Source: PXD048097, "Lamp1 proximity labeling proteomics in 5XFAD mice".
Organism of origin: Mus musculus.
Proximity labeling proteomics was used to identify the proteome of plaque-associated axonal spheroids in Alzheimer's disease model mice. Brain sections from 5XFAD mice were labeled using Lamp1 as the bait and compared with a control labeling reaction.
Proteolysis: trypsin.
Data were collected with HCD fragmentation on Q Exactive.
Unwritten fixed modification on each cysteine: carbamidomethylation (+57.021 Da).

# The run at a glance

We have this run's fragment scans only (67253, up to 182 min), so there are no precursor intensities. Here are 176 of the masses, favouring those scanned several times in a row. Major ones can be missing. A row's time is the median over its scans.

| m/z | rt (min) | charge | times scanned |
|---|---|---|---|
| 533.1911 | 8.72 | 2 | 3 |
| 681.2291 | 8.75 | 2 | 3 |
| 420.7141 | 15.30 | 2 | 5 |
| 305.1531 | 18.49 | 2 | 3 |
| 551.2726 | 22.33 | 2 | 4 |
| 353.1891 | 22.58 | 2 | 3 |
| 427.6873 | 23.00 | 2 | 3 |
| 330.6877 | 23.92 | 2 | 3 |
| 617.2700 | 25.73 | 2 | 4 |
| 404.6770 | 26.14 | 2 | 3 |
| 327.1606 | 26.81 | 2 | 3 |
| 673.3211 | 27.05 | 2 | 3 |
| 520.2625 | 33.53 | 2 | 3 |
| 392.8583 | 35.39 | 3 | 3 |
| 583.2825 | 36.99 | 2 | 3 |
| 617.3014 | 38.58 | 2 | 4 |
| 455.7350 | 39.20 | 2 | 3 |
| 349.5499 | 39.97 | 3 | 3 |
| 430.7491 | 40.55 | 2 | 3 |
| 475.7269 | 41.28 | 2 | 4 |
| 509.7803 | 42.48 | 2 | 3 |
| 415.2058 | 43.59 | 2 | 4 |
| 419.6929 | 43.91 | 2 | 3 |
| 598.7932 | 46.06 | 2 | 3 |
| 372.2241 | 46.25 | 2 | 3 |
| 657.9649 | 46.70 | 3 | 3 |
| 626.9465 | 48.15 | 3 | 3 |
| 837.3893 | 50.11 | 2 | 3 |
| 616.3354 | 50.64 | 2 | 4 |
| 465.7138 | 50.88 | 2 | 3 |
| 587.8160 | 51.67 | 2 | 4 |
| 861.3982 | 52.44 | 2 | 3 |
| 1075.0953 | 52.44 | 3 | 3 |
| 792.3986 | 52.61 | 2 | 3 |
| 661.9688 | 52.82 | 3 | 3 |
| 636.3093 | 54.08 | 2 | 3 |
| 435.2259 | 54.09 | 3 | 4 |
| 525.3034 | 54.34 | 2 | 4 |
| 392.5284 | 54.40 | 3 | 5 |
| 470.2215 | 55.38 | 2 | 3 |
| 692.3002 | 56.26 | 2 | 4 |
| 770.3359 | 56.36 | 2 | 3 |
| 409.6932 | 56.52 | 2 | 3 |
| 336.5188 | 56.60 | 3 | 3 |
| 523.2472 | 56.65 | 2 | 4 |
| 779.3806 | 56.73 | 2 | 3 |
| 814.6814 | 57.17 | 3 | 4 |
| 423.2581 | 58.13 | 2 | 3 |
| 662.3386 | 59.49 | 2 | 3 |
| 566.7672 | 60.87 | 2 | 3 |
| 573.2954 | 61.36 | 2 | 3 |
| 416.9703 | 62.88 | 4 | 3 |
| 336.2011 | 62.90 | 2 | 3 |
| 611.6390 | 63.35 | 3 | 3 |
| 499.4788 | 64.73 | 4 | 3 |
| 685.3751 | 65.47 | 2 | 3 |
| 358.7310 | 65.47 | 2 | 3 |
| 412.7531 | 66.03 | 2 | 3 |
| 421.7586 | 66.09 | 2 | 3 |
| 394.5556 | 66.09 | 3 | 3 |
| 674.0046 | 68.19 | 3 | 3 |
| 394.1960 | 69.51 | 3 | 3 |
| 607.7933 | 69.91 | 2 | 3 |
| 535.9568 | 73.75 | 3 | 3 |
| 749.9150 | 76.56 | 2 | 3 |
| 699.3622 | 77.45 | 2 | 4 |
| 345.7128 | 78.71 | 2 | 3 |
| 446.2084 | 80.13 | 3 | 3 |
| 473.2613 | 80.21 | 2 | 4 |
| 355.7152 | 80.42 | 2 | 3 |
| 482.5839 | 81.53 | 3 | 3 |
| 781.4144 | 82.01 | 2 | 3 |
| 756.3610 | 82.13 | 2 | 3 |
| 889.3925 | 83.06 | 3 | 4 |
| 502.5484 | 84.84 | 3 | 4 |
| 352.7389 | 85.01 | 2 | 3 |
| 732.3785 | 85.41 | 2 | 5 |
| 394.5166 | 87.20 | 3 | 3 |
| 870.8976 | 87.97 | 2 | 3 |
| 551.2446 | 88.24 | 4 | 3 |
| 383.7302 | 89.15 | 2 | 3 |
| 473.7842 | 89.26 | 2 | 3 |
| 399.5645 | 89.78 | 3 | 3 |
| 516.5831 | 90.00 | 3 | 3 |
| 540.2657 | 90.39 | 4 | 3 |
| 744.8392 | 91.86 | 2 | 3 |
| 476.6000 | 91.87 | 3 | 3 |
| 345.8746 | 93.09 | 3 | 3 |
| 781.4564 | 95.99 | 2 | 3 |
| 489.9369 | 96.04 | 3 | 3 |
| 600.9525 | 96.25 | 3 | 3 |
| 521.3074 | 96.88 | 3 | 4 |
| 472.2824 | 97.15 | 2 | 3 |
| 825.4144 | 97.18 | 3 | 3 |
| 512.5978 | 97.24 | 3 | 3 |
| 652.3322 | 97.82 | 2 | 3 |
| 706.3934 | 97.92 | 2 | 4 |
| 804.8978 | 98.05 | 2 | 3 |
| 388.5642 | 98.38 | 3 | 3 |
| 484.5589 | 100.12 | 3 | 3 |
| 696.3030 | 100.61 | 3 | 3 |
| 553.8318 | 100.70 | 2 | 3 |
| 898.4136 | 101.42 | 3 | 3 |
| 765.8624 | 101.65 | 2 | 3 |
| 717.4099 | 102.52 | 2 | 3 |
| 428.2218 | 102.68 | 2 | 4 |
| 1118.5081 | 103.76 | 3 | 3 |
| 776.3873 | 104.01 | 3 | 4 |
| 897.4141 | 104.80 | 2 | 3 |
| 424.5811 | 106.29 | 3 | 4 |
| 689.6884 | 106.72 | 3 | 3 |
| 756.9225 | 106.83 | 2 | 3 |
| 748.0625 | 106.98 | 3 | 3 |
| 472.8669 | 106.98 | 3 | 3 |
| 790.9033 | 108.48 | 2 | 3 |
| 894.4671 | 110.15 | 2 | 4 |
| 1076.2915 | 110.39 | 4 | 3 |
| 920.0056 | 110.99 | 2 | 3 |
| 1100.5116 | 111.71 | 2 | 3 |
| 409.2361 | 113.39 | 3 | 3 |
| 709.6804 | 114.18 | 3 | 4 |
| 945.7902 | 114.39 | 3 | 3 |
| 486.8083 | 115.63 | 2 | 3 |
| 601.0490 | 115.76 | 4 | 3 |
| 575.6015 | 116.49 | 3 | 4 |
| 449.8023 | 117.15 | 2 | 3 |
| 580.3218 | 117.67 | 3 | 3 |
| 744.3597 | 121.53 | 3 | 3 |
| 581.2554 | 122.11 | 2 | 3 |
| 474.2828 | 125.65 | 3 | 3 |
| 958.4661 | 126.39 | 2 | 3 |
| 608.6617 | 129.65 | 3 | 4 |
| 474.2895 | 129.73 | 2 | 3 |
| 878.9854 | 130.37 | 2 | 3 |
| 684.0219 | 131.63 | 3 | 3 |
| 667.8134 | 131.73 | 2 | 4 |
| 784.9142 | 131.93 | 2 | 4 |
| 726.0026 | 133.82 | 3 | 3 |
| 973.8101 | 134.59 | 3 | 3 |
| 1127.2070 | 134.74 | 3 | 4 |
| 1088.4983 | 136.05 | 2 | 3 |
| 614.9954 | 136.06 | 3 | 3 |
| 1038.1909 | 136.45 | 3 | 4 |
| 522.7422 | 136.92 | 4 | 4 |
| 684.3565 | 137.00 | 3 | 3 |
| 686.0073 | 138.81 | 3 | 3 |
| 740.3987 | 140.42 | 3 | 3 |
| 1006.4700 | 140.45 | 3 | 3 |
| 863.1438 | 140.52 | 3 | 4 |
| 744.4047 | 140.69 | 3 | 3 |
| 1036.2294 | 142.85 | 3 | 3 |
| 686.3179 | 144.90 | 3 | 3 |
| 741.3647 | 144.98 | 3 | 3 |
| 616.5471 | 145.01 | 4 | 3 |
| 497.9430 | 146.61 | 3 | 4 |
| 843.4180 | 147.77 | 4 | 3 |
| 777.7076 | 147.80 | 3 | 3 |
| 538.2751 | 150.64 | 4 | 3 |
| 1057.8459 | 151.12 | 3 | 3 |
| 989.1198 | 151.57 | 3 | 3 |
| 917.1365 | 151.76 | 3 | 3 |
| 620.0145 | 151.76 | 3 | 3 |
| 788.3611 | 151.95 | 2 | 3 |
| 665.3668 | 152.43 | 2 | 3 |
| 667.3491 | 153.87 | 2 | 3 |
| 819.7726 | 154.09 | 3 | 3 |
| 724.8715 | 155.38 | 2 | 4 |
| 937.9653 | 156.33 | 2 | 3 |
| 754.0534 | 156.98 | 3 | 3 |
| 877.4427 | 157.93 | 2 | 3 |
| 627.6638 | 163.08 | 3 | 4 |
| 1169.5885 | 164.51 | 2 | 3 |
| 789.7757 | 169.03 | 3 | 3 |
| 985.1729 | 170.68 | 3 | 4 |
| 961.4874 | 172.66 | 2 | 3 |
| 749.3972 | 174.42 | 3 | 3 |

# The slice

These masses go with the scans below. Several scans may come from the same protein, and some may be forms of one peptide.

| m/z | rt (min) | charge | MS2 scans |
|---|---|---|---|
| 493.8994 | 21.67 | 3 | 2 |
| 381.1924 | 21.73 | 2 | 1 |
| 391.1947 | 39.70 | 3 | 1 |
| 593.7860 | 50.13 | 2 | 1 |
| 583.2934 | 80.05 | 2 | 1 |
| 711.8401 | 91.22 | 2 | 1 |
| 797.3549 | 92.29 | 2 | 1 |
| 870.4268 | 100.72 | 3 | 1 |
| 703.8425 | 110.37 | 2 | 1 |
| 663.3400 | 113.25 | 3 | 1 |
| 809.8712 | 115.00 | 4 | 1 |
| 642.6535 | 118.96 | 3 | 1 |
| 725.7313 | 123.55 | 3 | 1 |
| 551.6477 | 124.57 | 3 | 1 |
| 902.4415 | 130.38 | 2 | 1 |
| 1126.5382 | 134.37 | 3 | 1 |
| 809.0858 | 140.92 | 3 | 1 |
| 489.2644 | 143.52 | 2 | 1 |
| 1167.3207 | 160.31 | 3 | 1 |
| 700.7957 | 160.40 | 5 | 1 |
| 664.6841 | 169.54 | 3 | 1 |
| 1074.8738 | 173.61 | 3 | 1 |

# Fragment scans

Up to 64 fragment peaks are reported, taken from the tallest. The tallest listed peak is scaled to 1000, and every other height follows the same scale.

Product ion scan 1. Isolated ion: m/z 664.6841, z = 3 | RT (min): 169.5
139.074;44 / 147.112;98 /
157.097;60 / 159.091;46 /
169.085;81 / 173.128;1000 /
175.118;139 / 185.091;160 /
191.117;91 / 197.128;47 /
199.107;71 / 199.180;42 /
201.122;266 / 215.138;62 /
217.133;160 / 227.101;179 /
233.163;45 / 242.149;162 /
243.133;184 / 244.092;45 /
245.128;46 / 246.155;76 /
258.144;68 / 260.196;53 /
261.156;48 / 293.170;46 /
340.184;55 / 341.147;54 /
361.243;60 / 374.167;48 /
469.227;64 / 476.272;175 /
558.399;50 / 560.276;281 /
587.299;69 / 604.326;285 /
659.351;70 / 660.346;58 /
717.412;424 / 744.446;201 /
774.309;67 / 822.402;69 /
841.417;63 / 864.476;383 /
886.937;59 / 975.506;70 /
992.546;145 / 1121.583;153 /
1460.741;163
Best candidate: SISPFPELEQFLQDTIK
ID confidence: firm
Protein: FAD synthase (Flad1, Q8R123)
Assignments: {"y1": 147.112, "int(SP-CO)": 157.097, "a2": 173.128, "int(SP)": 185.091, "int(TI-H2O)": 197.128, "int(PE-CO)": 199.107, "b2": 201.122, "int(TI)": 215.138, "int(PF-CO)": 217.133, "int(PE)": 227.101, "int(FL-CO)": 233.163, "int(LQ)": 242.149, "int(EL)": 243.133, "int(QD)": 244.092, "int(PF)": 245.128, "y2": 260.196, "int(FL)": 261.156, "int(PEL)": 340.184, "y3": 361.243, "int(FPE)": 374.167, "int(PELE)": 469.227, "y4": 476.272, "y5-NH3": 587.299, "y5": 604.326, "y6": 717.412, "y7": 864.476, "y8-NH3": 975.506, "y8": 992.546, "y9": 1121.583, "y12": 1460.741}

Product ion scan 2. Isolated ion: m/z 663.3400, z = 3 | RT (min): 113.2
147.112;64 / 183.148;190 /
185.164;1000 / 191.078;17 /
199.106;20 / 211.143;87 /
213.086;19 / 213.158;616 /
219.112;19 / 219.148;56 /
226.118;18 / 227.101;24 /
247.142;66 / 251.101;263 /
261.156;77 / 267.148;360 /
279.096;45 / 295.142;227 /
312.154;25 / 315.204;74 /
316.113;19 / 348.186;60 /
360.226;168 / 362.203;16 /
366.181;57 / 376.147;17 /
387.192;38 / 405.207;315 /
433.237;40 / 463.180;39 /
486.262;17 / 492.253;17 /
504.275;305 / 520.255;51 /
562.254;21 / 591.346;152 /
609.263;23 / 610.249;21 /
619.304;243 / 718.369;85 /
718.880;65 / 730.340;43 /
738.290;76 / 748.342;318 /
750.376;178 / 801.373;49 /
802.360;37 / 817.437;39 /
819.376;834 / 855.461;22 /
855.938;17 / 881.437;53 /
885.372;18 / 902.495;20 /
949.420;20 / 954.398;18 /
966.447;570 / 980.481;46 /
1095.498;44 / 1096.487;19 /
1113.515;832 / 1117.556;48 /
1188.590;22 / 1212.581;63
Best candidate: no peptide assigned

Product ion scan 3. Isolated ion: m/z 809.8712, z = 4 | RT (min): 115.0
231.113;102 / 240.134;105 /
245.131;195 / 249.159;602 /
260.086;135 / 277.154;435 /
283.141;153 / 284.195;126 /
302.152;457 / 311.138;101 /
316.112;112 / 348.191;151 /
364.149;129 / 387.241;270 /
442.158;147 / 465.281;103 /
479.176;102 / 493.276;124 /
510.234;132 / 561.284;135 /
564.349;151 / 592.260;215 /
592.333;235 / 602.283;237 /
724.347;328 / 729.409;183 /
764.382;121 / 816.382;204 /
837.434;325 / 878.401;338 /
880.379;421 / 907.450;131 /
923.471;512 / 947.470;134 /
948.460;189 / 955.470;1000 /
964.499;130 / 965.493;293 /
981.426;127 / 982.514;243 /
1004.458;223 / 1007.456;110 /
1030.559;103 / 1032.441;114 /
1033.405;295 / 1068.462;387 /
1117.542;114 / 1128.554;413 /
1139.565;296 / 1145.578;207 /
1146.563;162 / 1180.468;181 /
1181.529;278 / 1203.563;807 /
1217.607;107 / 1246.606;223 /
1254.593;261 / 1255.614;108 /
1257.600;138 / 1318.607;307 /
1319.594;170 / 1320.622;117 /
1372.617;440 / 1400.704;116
Best candidate: no reliable match
Part of the spectrum fits: IYAEDPDNNFM(ox)PGAGPLVHLSTPSADM(ox)STR (4+), giving b2 277.154, b3 348.191, y4 510.234, b5 592.260, y8 880.379, y9 981.426, y10 1068.462, y12 1318.607

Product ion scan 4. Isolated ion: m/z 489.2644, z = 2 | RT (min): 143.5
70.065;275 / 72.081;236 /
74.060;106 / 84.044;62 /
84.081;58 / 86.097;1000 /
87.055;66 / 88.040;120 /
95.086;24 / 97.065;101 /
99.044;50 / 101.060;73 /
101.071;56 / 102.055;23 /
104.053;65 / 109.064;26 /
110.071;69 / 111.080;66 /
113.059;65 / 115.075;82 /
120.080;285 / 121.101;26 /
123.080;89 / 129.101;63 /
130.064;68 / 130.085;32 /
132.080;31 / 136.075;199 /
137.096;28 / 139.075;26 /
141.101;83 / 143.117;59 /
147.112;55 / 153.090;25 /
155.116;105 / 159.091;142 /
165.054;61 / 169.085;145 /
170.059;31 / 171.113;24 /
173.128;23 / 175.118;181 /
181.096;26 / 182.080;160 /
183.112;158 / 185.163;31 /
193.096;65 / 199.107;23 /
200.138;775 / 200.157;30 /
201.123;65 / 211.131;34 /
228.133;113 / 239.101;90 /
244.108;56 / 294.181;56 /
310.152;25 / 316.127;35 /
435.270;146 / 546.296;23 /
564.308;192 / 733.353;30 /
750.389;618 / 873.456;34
Best candidate: NIWEFLR
ID confidence: good
Protein: FAD synthase (Flad1, Q8R123)
Assignments: {"imm(E-H2O)": 84.044, "imm(L/I)": 86.097, "a1": 87.055, "imm(E)": 102.055, "imm(F)": 120.080, "imm(W)": 159.091, "y1": 175.118, "a2": 200.138, "b2": 228.133, "int(WE)": 316.127, "y3": 435.270, "y4-H2O": 546.296, "y4": 564.308, "y5": 750.389}

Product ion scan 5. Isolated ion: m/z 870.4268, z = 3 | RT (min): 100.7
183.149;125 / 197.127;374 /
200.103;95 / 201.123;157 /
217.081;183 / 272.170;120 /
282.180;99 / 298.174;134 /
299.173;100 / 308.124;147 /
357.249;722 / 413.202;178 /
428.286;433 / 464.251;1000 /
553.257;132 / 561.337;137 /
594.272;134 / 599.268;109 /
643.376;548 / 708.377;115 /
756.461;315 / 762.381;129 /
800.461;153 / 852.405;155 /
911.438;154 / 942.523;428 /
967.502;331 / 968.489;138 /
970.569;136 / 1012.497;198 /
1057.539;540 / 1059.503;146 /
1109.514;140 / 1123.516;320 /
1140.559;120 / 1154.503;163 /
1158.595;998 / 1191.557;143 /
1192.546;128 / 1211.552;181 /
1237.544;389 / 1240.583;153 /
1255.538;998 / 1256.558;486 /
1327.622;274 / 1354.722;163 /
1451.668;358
Best candidate: KGIYVM(ox)ESDDTPVTDADLSQAPIK
ID confidence: good
Protein: Calmodulin-regulated spectrin-associated protein 1 (Camsap1, A2AHC3)
Assignments: {"int(PV)": 197.127, "int(QA)": 200.103, "int(VT)": 201.123, "int(ES)": 217.081, "b5-H2O++": 272.170, "b3-NH3": 282.180, "int(TPV)": 298.174, "y3": 357.249, "int(DTPV)": 413.202, "y4": 428.286, "b5": 561.337, "int(PVTDAD)": 599.268, "y6": 643.376, "b6": 708.377, "y7": 756.461, "y9": 942.523, "y10": 1057.539, "b10": 1154.503, "y11": 1158.595, "b11-CH4SO": 1191.557, "b11-H2O": 1237.544, "b11": 1255.538, "y13": 1354.722, "b13": 1451.668}

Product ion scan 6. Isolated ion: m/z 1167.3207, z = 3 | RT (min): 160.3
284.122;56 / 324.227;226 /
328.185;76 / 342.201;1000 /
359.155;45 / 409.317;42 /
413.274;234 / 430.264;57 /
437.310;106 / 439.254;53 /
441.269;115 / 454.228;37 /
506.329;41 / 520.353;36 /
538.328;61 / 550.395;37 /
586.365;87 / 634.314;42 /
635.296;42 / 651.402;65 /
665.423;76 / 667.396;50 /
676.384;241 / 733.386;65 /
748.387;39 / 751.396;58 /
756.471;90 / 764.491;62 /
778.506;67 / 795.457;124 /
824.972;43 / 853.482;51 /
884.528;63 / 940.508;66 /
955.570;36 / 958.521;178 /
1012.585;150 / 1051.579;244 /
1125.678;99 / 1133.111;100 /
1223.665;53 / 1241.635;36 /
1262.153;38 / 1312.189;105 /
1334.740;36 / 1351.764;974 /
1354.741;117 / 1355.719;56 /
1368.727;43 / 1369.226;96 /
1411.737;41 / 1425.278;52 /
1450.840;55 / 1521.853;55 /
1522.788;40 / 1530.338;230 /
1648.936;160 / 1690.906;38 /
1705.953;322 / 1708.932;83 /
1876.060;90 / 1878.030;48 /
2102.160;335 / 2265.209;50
Best candidate: LLDVPILLTEQYPEGLGPTVPELGAQGIRPVSK
ID confidence: firm
Protein: Isochorismatase domain-containing protein 2A (Isoc2a, P85094)
Assignments: {"int(PEG)": 284.122, "int(PIL)": 324.227, "int(LDV)": 328.185, "b3": 342.201, "int(TEQ)": 359.155, "a4": 413.274, "y4": 430.264, "int(PILL)": 437.310, "int(VPEL)": 439.254, "b4": 441.269, "int(PEGLG)": 454.228, "y5": 586.365, "b6": 651.402, "int(PILLTE)": 667.396, "y13++": 676.384, "y7": 756.471, "b7": 764.491, "y16++": 824.972, "y17++": 853.482, "y8": 884.528, "y9": 955.570, "y10": 1012.585, "y21++": 1051.579, "y11": 1125.678, "y22++": 1133.111, "y25++": 1312.189, "y13-NH3": 1334.740, "y13": 1351.764, "y26++": 1368.727, "y26++ isotope": 1369.226, "y27++": 1425.278, "y14": 1450.840, "y29++": 1530.338, "y16": 1648.936, "y17": 1705.953, "y19": 1876.060, "y21": 2102.160, "y22": 2265.209}

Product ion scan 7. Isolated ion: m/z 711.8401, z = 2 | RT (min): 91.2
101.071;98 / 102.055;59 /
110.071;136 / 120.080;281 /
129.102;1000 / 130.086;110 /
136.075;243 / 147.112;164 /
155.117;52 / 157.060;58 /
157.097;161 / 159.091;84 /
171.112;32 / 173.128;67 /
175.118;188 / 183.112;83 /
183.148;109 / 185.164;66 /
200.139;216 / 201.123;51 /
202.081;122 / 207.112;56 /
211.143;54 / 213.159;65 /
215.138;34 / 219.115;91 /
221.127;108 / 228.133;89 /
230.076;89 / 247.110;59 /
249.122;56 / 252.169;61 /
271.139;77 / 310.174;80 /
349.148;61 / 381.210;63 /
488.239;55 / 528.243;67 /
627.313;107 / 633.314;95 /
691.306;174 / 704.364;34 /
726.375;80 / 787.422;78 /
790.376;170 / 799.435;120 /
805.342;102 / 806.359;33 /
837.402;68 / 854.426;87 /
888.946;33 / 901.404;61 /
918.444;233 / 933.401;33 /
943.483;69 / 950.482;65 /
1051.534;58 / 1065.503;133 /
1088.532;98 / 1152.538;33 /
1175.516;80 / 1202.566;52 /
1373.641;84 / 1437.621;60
Best candidate: GVNSFQVYM(ox)AYK
ID confidence: firm
Protein: Dihydropyrimidinase-related protein 1 (Crmp1, P97427)
Assignments: {"imm(Q)": 101.071, "imm(F)": 120.080, "a2": 129.102, "y1-NH3": 130.086, "imm(Y)": 136.075, "y1": 147.112, "b2": 157.097, "int(QV-CO)": 200.139, "int(NS)": 202.081, "int(QV)": 228.133, "b3": 271.139, "y2": 310.174, "int(NSF)": 349.148, "y3": 381.210, "y4": 528.243, "y5-CH4SO": 627.313, "y5": 691.306, "y6-CH4SO": 726.375, "y6": 790.376, "y7-NH3": 901.404, "y7": 918.444, "y8": 1065.503, "y9-CH4SO": 1088.532, "y9": 1152.538}

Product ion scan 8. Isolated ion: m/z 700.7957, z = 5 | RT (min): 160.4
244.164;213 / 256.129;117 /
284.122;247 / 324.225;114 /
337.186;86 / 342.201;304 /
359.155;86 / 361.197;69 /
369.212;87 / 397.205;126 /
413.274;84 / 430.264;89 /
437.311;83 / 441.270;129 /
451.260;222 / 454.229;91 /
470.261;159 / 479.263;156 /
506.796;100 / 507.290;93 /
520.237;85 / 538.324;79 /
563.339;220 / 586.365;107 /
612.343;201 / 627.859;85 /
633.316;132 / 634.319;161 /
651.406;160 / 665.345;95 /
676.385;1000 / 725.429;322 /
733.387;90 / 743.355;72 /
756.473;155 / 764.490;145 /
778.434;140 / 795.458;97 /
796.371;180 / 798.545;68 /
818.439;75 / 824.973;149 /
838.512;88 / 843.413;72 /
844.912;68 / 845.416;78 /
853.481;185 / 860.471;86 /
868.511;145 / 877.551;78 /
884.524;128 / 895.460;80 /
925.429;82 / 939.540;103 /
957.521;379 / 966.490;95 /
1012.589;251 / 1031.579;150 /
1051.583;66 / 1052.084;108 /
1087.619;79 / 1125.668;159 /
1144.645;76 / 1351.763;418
The same neutral mass as scan 6, at another charge and at about the same time. Recurring here: scan 6's y8, y10, y11, y13, y13++, y16++, y17++ and y21++.
Best candidate: LLDVPILLTEQYPEGLGPTVPELGAQGIRPVSK
ID confidence: firm
Protein: Isochorismatase domain-containing protein 2A (Isoc2a, P85094)
Assignments: {"int(GPT)": 256.129, "int(PEG)": 284.122, "int(PIL)": 324.225, "b3": 342.201, "int(TEQ)": 359.155, "int(LGPT)": 369.212, "int(PEGL)": 397.205, "a4": 413.274, "y4": 430.264, "int(PILL)": 437.311, "b4": 441.270, "y13+++": 451.260, "int(PEGLG)": 454.229, "y10++": 506.796, "b5": 538.324, "y11++": 563.339, "y5": 586.365, "y12++": 627.859, "b6": 651.406, "y13++": 676.385, "y7": 756.473, "b7": 764.490, "y16++": 824.973, "y17++": 853.481, "y8": 884.524, "y10": 1012.589, "y21++": 1051.583, "y21++ isotope": 1052.084, "y11": 1125.668, "y13": 1351.763}
Apparently also in the isolation window: VRDGIAIITTAASDMLSEHSFIPEPK (4+), giving y2 244.164, y4 470.261, b6 612.343, b7 725.429, b8 838.512

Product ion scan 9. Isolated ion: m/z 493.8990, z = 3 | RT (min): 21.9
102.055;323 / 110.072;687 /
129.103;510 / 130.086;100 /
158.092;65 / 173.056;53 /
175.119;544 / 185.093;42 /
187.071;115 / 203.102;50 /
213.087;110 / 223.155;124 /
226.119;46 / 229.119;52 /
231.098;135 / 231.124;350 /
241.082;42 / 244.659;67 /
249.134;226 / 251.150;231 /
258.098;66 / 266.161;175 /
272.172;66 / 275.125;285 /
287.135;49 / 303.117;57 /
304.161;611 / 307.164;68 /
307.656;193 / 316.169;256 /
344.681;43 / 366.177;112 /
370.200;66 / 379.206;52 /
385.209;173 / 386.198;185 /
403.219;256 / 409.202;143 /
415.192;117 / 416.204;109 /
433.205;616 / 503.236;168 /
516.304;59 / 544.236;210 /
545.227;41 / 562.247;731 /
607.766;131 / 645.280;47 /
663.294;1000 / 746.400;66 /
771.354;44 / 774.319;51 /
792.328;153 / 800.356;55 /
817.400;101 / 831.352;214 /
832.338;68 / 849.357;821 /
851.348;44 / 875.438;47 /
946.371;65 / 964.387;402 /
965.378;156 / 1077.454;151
Best candidate: KHHLDGETEEER
ID confidence: firm
Protein: Glutathione S-transferase Mu 1 (Gstm1, P10649)
Assignments: {"imm(E)": 102.055, "imm(H)": 110.072, "y1-NH3": 158.092, "int(DG)": 173.056, "y1": 175.119, "int(GE)": 187.071, "int(ET-CO)": 203.102, "int(ET-H2O)": 213.087, "int(HL-CO)": 223.155, "int(LD)": 229.119, "int(ET)": 231.098, "b2-NH3": 249.134, "int(HL)": 251.150, "b2": 266.161, "int(HH)": 275.125, "y2-NH3": 287.135, "y2": 304.161, "b5-H2O++": 307.164, "b5-NH3++": 307.656, "b5++": 316.169, "b6++": 344.681, "int(HLD)": 366.177, "b3-H2O": 385.209, "b3-NH3": 386.198, "b3": 403.219, "b7++": 409.202, "y3-H2O": 415.192, "y3": 433.205, "int(HHLD)": 503.236, "b4": 516.304, "y4-H2O": 544.236, "y4": 562.247, "y10++": 607.766, "y5-H2O": 645.280, "y5": 663.294, "y6-H2O": 774.319, "y6": 792.328, "b7": 817.400, "y7-H2O": 831.352, "y7-NH3": 832.338, "y7": 849.357, "y8-H2O": 946.371, "y8": 964.387}

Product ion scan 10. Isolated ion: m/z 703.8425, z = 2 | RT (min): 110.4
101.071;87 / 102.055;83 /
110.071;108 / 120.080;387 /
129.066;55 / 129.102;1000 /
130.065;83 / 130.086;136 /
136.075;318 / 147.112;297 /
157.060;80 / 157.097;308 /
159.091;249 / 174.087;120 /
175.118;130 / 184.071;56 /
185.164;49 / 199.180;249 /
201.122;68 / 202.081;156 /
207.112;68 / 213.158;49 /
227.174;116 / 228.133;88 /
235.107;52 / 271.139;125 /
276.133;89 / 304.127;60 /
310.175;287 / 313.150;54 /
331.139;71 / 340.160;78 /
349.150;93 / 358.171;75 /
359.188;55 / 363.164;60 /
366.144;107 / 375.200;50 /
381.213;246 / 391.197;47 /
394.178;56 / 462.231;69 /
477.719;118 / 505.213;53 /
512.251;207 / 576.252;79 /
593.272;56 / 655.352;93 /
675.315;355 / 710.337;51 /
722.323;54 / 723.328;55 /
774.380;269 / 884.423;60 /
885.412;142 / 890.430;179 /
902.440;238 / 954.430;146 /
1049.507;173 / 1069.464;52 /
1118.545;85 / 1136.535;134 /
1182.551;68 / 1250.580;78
Relative to scan 7, the neutral mass is about 16.00 Da lighter. Recurring here: scan 7's b2, b3, y1, y2 and y3. Shifted by that mass: that scan's y4 to 512.251, y5 to 675.315, y6 to 774.380, y7 to 902.440, y8 to 1049.507.
Best candidate: GVNSFQVYMAYK
ID confidence: firm
Protein: Dihydropyrimidinase-related protein 1 (Crmp1, P97427)
Assignments: {"imm(Q)": 101.071, "imm(F)": 120.080, "a2": 129.102, "y1-NH3": 130.086, "imm(Y)": 136.075, "y1": 147.112, "b2": 157.097, "int(NS-CO)": 174.087, "int(NS-H2O)": 184.071, "int(NS)": 202.081, "int(SF-CO)": 207.112, "int(QV)": 228.133, "int(SF)": 235.107, "b3": 271.139, "int(FQ)": 276.133, "y2": 310.175, "int(NSF-H2O)": 331.139, "b4-H2O": 340.160, "int(NSF)": 349.150, "b4": 358.171, "int(SFQ)": 363.164, "int(YMA)": 366.144, "int(FQV)": 375.200, "y3": 381.213, "int(QVY)": 391.197, "int(VYM)": 394.178, "int(SFQV)": 462.231, "y4": 512.251, "y5": 675.315, "y6": 774.380, "y7-NH3": 885.412, "y7": 902.440, "y8": 1049.507, "y9": 1136.535, "y10": 1250.580}

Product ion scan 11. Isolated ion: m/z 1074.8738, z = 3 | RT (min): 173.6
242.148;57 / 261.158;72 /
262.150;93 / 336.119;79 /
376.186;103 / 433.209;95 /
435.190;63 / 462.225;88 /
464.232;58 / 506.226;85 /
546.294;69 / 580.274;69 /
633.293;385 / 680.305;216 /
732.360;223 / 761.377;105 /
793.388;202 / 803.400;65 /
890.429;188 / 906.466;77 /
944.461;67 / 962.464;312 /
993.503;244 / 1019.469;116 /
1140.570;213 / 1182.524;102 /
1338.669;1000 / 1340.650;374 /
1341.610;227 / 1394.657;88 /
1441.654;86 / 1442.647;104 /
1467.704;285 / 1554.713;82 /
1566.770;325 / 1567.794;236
Best candidate: STM(ox)VAQSQIGFIDFIVEPTFSLLTDSTEK via the M+2 peak
ID confidence: firm
Protein: Dual specificity calcium/calmodulin-dependent 3',5'-cyclic nucleotide phosphodiesterase 1A (Pde1a, Q61481)
Assignments: {"int(QI)": 242.148, "int(FI)": 261.158, "b3": 336.119, "int(FID)": 376.186, "b4": 435.190, "y4": 464.232, "b5": 506.226, "y6": 680.305, "y7": 793.388, "y8": 906.466, "b9-H2O": 944.461, "b9": 962.464, "y9": 993.503, "b10": 1019.469, "y10": 1140.570, "y12": 1338.669, "b13": 1394.657, "y13": 1467.704, "y14": 1566.770}

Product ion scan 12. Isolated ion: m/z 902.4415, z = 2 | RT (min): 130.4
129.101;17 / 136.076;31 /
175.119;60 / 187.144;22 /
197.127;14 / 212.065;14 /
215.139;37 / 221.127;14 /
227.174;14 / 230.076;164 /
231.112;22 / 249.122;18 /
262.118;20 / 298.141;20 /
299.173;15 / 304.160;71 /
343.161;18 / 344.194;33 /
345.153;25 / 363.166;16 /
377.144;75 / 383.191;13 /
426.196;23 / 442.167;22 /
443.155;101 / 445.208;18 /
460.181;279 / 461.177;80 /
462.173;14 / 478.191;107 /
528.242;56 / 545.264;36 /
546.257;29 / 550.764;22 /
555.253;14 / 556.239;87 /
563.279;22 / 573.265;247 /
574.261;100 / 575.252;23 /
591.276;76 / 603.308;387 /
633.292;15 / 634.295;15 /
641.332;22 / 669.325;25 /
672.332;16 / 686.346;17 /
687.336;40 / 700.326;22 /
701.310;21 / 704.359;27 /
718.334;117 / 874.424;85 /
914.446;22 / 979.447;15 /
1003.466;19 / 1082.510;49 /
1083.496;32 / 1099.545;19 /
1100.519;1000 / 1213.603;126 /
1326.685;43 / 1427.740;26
Best candidate: DNFTLIPEGVN(deam)GIEER
ID confidence: firm
Protein: Dihydropyrimidinase-related protein 1 (Crmp1, P97427) (or a close relative)
Assignments: {"y1": 175.119, "int(TL-CO)": 187.144, "int(TL-H2O)": 197.127, "b2-H2O": 212.065, "int(TL)": 215.139, "int(FT-CO)": 221.127, "int(LI)": 227.174, "b2": 230.076, "int(FT-H2O)": 231.112, "int(FT)": 249.122, "int(NF)": 262.118, "y2": 304.160, "int(NFT-H2O)": 345.153, "int(NFT)": 363.166, "b3": 377.144, "int(PEGV)": 383.191, "b4-H2O": 460.181, "b4": 478.191, "y10++": 550.764, "a5": 563.279, "b5-H2O": 573.265, "b5": 591.276, "y5": 603.308, "b6-H2O": 686.346, "b6-NH3": 687.336, "y6-H2O": 700.326, "y6-NH3": 701.310, "b6": 704.359, "y6": 718.334, "y8": 874.424, "y9": 1003.466, "y10-H2O": 1082.510, "y10-NH3": 1083.496, "y10": 1100.519, "y11": 1213.603, "y12": 1326.685, "y13": 1427.740}

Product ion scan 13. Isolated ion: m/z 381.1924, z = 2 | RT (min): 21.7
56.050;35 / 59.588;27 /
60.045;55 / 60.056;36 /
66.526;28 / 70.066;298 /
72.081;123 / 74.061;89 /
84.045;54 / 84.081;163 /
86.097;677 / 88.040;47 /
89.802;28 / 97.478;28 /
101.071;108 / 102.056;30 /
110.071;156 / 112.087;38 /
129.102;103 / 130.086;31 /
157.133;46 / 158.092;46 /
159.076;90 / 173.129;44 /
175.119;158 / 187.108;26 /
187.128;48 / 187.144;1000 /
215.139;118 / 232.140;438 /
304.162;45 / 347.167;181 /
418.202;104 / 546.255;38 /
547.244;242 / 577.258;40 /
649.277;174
Best candidate: TIEAN(deam)GR
ID confidence: firm
Protein: Dihydropyrimidinase-related protein 1 (Crmp1, P97427)
Assignments: {"a1": 74.061, "imm(E-H2O)": 84.045, "imm(L/I)": 86.097, "imm(E)": 102.056, "imm(R-NH3)": 112.087, "y1-NH3": 158.092, "y1": 175.119, "a2": 187.144, "b2": 215.139, "y2": 232.140, "y3": 347.167, "y4": 418.202, "y5": 547.244}

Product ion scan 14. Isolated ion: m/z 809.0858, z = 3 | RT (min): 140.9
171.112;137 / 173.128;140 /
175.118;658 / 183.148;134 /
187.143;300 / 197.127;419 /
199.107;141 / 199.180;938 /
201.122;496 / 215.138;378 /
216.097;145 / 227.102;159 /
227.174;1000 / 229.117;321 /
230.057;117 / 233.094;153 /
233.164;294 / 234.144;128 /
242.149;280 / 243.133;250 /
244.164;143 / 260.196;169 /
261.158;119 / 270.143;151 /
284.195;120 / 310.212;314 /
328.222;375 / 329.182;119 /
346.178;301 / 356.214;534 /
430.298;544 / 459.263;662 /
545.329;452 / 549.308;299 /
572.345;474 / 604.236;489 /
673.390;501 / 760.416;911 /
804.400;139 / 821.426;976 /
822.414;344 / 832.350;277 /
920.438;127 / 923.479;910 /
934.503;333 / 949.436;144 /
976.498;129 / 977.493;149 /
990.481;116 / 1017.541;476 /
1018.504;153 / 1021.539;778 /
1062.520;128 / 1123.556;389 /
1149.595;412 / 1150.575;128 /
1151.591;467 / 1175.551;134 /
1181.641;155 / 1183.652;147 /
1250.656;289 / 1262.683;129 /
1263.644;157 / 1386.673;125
Best candidate: IITMLPSSM(ox)NAVEVYSGAN(deam)GILK
ID confidence: good
Protein: 3-hydroxyisobutyrate dehydrogenase, mitochondrial (Hibadh, Q99L13)
Assignments: {"int(AV)": 171.112, "y3++": 187.143, "int(IT-H2O)": 197.127, "a2": 199.180, "int(VE-CO)": 201.122, "int(IT)": 215.138, "int(SGA)": 216.097, "b2": 227.174, "int(VE)": 229.117, "int(TM)": 233.094, "y2": 260.196, "int(GIL)": 284.195, "b3-H2O": 310.212, "b3": 328.222, "int(ITM)": 346.178, "y4": 430.298, "b4": 459.263, "y5": 545.329, "b5": 572.345, "int(PSSM(ox)NA)": 604.236, "y7": 673.390, "y8": 760.416, "y9": 923.479, "y11": 1151.591, "y12": 1250.656, "b13-NH3": 1386.673}

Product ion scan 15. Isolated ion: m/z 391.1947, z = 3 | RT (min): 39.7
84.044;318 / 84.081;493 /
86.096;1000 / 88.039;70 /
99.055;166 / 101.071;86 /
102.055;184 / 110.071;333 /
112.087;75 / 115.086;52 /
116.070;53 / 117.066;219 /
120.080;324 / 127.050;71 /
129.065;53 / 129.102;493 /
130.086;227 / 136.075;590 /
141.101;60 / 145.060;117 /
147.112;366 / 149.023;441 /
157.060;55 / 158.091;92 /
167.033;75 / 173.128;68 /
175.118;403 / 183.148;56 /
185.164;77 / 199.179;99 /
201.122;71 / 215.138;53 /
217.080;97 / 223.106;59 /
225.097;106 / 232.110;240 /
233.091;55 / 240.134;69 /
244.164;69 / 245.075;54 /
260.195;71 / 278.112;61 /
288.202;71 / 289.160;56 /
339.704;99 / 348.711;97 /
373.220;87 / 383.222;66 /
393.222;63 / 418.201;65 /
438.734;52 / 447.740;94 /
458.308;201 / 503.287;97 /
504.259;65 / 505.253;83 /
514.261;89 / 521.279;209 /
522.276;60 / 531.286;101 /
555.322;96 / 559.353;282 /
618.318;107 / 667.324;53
Best candidate: GSDESHTGILR
ID confidence: firm
Protein: Methionine-R-sulfoxide reductase B2, mitochondrial (Msrb2, Q78J03)
Assignments: {"imm(E-H2O)": 84.044, "imm(L/I)": 86.096, "imm(D)": 88.039, "imm(E)": 102.055, "imm(H)": 110.071, "imm(R-NH3)": 112.087, "a2": 117.066, "b2-H2O": 127.050, "b2": 145.060, "y1-NH3": 158.091, "y1": 175.118, "y2": 288.202, "y6-H2O++": 339.704, "y6++": 348.711, "y7-H2O++": 383.222, "y8-H2O++": 447.740, "y4": 458.308, "y9-H2O++": 505.253, "y9++": 514.261, "y5": 559.353}

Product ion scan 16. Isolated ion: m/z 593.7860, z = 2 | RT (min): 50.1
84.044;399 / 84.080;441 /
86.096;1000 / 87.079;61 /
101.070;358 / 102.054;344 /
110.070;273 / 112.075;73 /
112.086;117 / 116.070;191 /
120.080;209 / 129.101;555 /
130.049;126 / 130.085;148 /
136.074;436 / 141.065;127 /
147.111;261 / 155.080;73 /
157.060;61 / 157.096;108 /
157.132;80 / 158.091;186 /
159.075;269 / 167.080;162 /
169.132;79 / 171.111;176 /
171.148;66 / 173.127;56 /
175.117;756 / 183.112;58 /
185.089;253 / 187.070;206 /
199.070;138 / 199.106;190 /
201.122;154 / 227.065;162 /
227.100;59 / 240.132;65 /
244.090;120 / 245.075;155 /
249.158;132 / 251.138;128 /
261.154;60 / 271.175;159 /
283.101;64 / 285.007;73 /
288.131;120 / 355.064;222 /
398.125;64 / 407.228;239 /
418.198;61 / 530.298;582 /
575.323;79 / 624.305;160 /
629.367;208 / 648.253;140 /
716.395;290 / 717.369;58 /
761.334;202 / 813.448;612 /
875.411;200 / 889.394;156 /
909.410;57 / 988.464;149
Best candidate: TPVQLDDEGGR
ID confidence: good
Protein: Inositol 1,4,5-trisphosphate-gated calcium channel ITPR2 (Itpr2, Q9Z329)
Assignments: {"imm(E-H2O)": 84.044, "imm(L/I)": 86.096, "imm(Q)": 101.070, "imm(E)": 102.054, "imm(R-NH3)": 112.086, "y1-NH3": 158.091, "a2": 171.111, "y1": 175.117, "b2": 199.106, "int(EGG)": 244.090, "y4": 418.198, "y6": 648.253, "y7": 761.334, "y8": 889.394, "y9": 988.464}
Apparently also in the isolation window: EDEPSVGQVAR (2+), giving b2 245.075, y5 530.298, y6 629.367, y7 716.395, y8 813.448

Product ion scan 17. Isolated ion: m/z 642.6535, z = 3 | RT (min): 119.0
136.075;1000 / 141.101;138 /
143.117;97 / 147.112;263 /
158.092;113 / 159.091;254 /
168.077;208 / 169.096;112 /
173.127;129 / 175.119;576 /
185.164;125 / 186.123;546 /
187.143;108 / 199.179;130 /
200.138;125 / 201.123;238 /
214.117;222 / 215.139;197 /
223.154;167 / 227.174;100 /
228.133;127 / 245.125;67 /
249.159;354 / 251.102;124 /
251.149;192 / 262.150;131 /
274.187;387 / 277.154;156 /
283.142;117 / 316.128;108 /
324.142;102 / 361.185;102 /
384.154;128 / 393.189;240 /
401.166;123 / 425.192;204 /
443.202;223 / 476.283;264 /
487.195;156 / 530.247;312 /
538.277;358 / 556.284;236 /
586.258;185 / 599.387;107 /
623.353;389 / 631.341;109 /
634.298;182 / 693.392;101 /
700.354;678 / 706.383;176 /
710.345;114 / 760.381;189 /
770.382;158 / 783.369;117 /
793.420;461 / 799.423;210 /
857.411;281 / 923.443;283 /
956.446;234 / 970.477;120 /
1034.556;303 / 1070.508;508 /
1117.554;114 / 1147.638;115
Best candidate: GFHTIPSTDISM(ox)FTLSR
ID confidence: firm
Protein: Voltage-dependent calcium channel gamma-3 subunit (Cacng3, Q9JJV5)
Assignments: {"y1-NH3": 158.092, "y1": 175.119, "y2-NH3": 245.125, "y2": 262.150, "b3-H2O": 324.142, "int(PSTD)": 401.166, "b4-H2O": 425.192, "b4": 443.202, "y4": 476.283, "b5-H2O": 538.277, "b5": 556.284, "y5": 623.353, "y6-CH4SO": 706.383, "y6": 770.382, "y7-CH4SO": 793.420, "y7": 857.411, "b9": 956.446}

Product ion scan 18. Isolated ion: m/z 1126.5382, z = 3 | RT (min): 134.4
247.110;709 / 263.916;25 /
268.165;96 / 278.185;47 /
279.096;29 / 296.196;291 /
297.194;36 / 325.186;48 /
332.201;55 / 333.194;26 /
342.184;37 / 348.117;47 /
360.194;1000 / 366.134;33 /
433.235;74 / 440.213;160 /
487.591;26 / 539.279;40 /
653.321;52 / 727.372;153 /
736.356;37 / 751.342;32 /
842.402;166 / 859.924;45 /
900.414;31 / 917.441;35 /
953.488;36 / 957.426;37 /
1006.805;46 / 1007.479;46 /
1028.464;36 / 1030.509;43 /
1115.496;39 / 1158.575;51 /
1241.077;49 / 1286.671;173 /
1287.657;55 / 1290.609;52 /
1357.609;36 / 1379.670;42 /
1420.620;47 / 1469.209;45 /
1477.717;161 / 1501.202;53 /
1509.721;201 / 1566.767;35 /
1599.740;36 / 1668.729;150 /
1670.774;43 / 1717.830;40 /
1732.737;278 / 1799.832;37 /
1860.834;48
Best candidate: M(ox)VIPGGIDVNTYLQKPSQGM(ox)TSADDFFQGTK
ID confidence: good
Protein: Dihydropyrimidinase-related protein 1 (Crmp1, P97427)
Assignments: {"b2": 247.110, "int(IPG)": 268.165, "b3-CH4SO": 296.196, "int(IPGG)": 325.186, "a3": 332.201, "b3-H2O": 342.184, "b3": 360.194, "y4": 433.235, "int(PGGID)": 440.213, "int(PGGIDV)": 539.279, "y6": 727.372, "y7": 842.402, "y8": 957.426, "y28+++": 1006.805, "y9": 1028.464, "y10": 1115.496, "y28-NH3++": 1501.202, "y16": 1732.737, "y17": 1860.834}

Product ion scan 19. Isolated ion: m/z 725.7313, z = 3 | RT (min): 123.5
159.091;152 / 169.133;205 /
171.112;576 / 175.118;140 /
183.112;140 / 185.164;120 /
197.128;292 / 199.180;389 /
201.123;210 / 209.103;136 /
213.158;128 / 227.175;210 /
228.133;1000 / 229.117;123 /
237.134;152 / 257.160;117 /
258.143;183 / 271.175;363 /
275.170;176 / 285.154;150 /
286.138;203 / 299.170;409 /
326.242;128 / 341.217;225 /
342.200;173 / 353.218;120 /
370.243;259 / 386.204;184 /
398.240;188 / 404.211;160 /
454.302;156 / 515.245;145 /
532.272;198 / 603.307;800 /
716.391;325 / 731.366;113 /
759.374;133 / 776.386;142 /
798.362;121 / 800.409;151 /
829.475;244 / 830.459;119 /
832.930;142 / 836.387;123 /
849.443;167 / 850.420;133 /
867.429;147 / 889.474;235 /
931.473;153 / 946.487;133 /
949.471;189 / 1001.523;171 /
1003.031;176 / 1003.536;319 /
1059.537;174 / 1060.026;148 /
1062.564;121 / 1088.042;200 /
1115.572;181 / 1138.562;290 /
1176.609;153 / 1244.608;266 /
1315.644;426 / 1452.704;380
Best candidate: GLGAVILVHAENGDLIAQEQK
ID confidence: firm
Protein: Dihydropyrimidinase-related protein 1 (Crmp1, P97427)
Assignments: {"b2": 171.112, "int(VI-CO)": 185.164, "int(IL-CO)": 199.180, "int(DL-CO)": 201.123, "int(HA)": 209.103, "int(VI)": 213.158, "int(IL)": 227.175, "b3": 228.133, "int(DL)": 229.117, "int(VH)": 237.134, "y2-H2O": 257.160, "y2-NH3": 258.143, "a4": 271.175, "y2": 275.170, "int(GDL)": 286.138, "b4": 299.170, "int(VIL)": 326.242, "int(LGAV)": 341.217, "int(DLI)": 342.200, "a5": 370.243, "y3-H2O": 386.204, "b5": 398.240, "y3": 404.211, "y4-NH3": 515.245, "y4": 532.272, "y5": 603.307, "y6": 716.391, "y14++": 776.386, "y7": 829.475, "y15++": 832.930, "y16++": 889.474, "y9": 1001.523, "y19++": 1003.031, "y19++ isotope": 1003.536, "y10": 1115.572, "y11": 1244.608, "y12": 1315.644, "y13": 1452.704}

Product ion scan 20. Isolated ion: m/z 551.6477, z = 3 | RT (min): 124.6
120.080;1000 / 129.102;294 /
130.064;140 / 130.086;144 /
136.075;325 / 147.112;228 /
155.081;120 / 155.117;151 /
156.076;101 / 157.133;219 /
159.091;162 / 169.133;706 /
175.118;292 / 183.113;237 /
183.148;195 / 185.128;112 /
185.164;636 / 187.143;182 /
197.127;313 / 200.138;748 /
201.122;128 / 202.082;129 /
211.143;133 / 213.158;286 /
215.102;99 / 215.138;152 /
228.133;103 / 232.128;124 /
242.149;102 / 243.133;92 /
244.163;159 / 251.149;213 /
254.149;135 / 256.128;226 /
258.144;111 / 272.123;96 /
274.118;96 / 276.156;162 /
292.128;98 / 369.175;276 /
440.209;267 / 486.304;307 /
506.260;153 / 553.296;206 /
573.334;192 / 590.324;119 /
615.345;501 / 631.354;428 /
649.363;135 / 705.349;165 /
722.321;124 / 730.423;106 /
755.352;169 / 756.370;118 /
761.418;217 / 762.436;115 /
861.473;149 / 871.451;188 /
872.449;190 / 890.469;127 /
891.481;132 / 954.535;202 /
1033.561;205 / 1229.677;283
Best candidate: NLPVPVYLRPLDEK
ID confidence: good
Protein: C-Jun-amino-terminal kinase-interacting protein 4 (Spag9, Q58A65)
Assignments: {"y1-H2O": 129.102, "y1-NH3": 130.086, "imm(Y)": 136.075, "y1": 147.112, "a2": 200.138, "b2": 228.133, "y2-H2O": 258.144, "y2": 276.156, "y10++": 615.345, "y8": 1033.561, "y10": 1229.677}

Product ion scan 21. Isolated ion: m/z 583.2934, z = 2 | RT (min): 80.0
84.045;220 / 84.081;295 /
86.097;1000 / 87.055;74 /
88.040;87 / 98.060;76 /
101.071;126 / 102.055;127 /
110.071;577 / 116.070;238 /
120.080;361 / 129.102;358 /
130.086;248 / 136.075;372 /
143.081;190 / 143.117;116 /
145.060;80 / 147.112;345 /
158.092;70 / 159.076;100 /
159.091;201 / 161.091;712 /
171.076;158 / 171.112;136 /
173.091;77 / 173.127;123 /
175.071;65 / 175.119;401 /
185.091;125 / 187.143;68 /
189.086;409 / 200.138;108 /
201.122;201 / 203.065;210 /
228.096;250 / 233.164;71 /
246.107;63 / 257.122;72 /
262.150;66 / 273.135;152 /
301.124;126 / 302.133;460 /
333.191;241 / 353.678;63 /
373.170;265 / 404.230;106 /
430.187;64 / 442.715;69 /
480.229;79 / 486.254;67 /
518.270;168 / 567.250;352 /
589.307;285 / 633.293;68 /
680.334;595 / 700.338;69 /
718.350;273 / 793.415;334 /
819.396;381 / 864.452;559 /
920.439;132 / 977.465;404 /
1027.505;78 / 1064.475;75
Best candidate: SDVAILYNDR
ID confidence: firm
Protein: Dual specificity calcium/calmodulin-dependent 3',5'-cyclic nucleotide phosphodiesterase 1A (Pde1a, Q61481)
Assignments: {"imm(L/I)": 86.097, "imm(N)": 87.055, "imm(D)": 88.040, "imm(Y)": 136.075, "y1-NH3": 158.092, "a2": 175.071, "y1": 175.119, "b2": 203.065, "b3": 302.133, "b4": 373.170, "b5": 486.254, "y4": 567.250, "y5": 680.334, "y6": 793.415, "y7": 864.452}

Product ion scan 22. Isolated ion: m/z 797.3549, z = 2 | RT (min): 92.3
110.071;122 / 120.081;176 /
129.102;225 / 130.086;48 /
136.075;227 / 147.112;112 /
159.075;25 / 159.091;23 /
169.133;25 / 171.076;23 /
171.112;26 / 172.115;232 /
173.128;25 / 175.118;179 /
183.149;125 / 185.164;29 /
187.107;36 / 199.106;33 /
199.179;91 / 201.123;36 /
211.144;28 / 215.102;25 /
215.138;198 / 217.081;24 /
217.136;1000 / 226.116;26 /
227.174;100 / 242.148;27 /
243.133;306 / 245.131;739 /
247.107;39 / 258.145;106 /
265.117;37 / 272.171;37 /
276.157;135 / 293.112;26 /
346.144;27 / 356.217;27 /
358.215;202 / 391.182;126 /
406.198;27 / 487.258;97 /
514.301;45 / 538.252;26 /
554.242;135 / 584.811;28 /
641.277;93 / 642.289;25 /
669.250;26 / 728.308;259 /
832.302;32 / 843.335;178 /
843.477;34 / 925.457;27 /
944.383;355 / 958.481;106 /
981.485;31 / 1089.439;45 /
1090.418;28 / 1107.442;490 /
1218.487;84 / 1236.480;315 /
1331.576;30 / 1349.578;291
Best candidate: MLLEYTDSSYDEK
ID confidence: firm
Protein: Glutathione S-transferase Mu 1 (Gstm1, P10649)
Assignments: {"y1-H2O": 129.102, "y1-NH3": 130.086, "imm(Y)": 136.075, "y1": 147.112, "int(LL-CO)": 199.179, "int(LE-CO)": 215.138, "int(TD)": 217.081, "a2": 217.136, "int(LL)": 227.174, "int(LE)": 243.133, "b2": 245.131, "int(YT-H2O)": 247.107, "y2-H2O": 258.145, "int(YT)": 265.117, "y2": 276.157, "int(EY)": 293.112, "int(LLE)": 356.217, "b3": 358.215, "y3": 391.182, "int(LEY)": 406.198, "b4": 487.258, "y4": 554.242, "y5": 641.277, "y6": 728.308, "y7": 843.335, "y8": 944.383, "y9-H2O": 1089.439, "y9-NH3": 1090.418, "y9": 1107.442, "y10-H2O": 1218.487, "y10": 1236.480, "y11-H2O": 1331.576, "y11": 1349.578}

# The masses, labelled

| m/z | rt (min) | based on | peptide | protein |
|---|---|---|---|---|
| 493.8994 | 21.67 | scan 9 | KHHLDGETEEER | Gstm1 |
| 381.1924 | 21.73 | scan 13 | TIEAN(deam)GR | Crmp1 |
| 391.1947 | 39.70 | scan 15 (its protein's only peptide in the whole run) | GSDESHTGILR | Msrb2 (rests on one peptide) |
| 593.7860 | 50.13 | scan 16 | TPVQLDDEGGR | Itpr2 |
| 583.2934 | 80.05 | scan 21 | SDVAILYNDR | Pde1a |
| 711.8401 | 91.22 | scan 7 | GVNSFQVYM(ox)AYK | Crmp1 |
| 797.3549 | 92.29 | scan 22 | MLLEYTDSSYDEK | Gstm1 |
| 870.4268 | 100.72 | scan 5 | KGIYVM(ox)ESDDTPVTDADLSQAPIK | Camsap1 |
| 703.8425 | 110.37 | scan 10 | GVNSFQVYMAYK | Crmp1 |
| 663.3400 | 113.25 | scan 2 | no label | - |
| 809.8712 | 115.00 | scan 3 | no label | - |
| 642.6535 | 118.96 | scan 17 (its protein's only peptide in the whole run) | GFHTIPSTDISM(ox)FTLSR | Cacng3 (rests on one peptide) |
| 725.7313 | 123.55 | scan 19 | GLGAVILVHAENGDLIAQEQK | Crmp1 |
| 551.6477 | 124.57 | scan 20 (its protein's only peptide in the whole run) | NLPVPVYLRPLDEK | Spag9 (rests on one peptide) |
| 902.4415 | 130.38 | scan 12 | DNFTLIPEGVN(deam)GIEER | Crmp1 (or a close relative) |
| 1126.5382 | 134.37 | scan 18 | M(ox)VIPGGIDVNTYLQKPSQGM(ox)TSADDFFQGTK | Crmp1 |
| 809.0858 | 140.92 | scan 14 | IITMLPSSM(ox)NAVEVYSGAN(deam)GILK | Hibadh |
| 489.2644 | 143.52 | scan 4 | NIWEFLR | Flad1 |
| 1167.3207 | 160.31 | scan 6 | LLDVPILLTEQYPEGLGPTVPELGAQGIRPVSK | Isoc2a |
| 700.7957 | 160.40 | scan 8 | LLDVPILLTEQYPEGLGPTVPELGAQGIRPVSK | Isoc2a |
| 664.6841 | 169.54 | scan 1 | SISPFPELEQFLQDTIK | Flad1 |
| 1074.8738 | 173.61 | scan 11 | STM(ox)VAQSQIGFIDFIVEPTFSLLTDSTEK via the M+2 peak | Pde1a |

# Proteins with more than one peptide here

- Scans 1 and 4: 2 peptides of FAD synthase (Flad1, Q8R123). These scans cover residues 343-359 and 429-435 of its 492 residues.
- Scans 7, 10, 12, 13, 18 and 19: 5 peptides of Dihydropyrimidinase-related protein 1 (Crmp1, P97427). These scans cover residues 57-94, 160-171, 190-210 and 346-361 of its 572 residues. 1 of the peptides could also come from a close relative.
- Scans 9 and 22: 2 peptides of Glutathione S-transferase Mu 1 (Gstm1, P10649). These scans cover residues 19-31 and 83-94 of its 218 residues.
- Scans 11 and 21: 2 peptides of Dual specificity calcium/calmodulin-dependent 3',5'-cyclic nucleotide phosphodiesterase 1A (Pde1a, Q61481). These scans cover residues 276-285 and 410-438 of its 545 residues.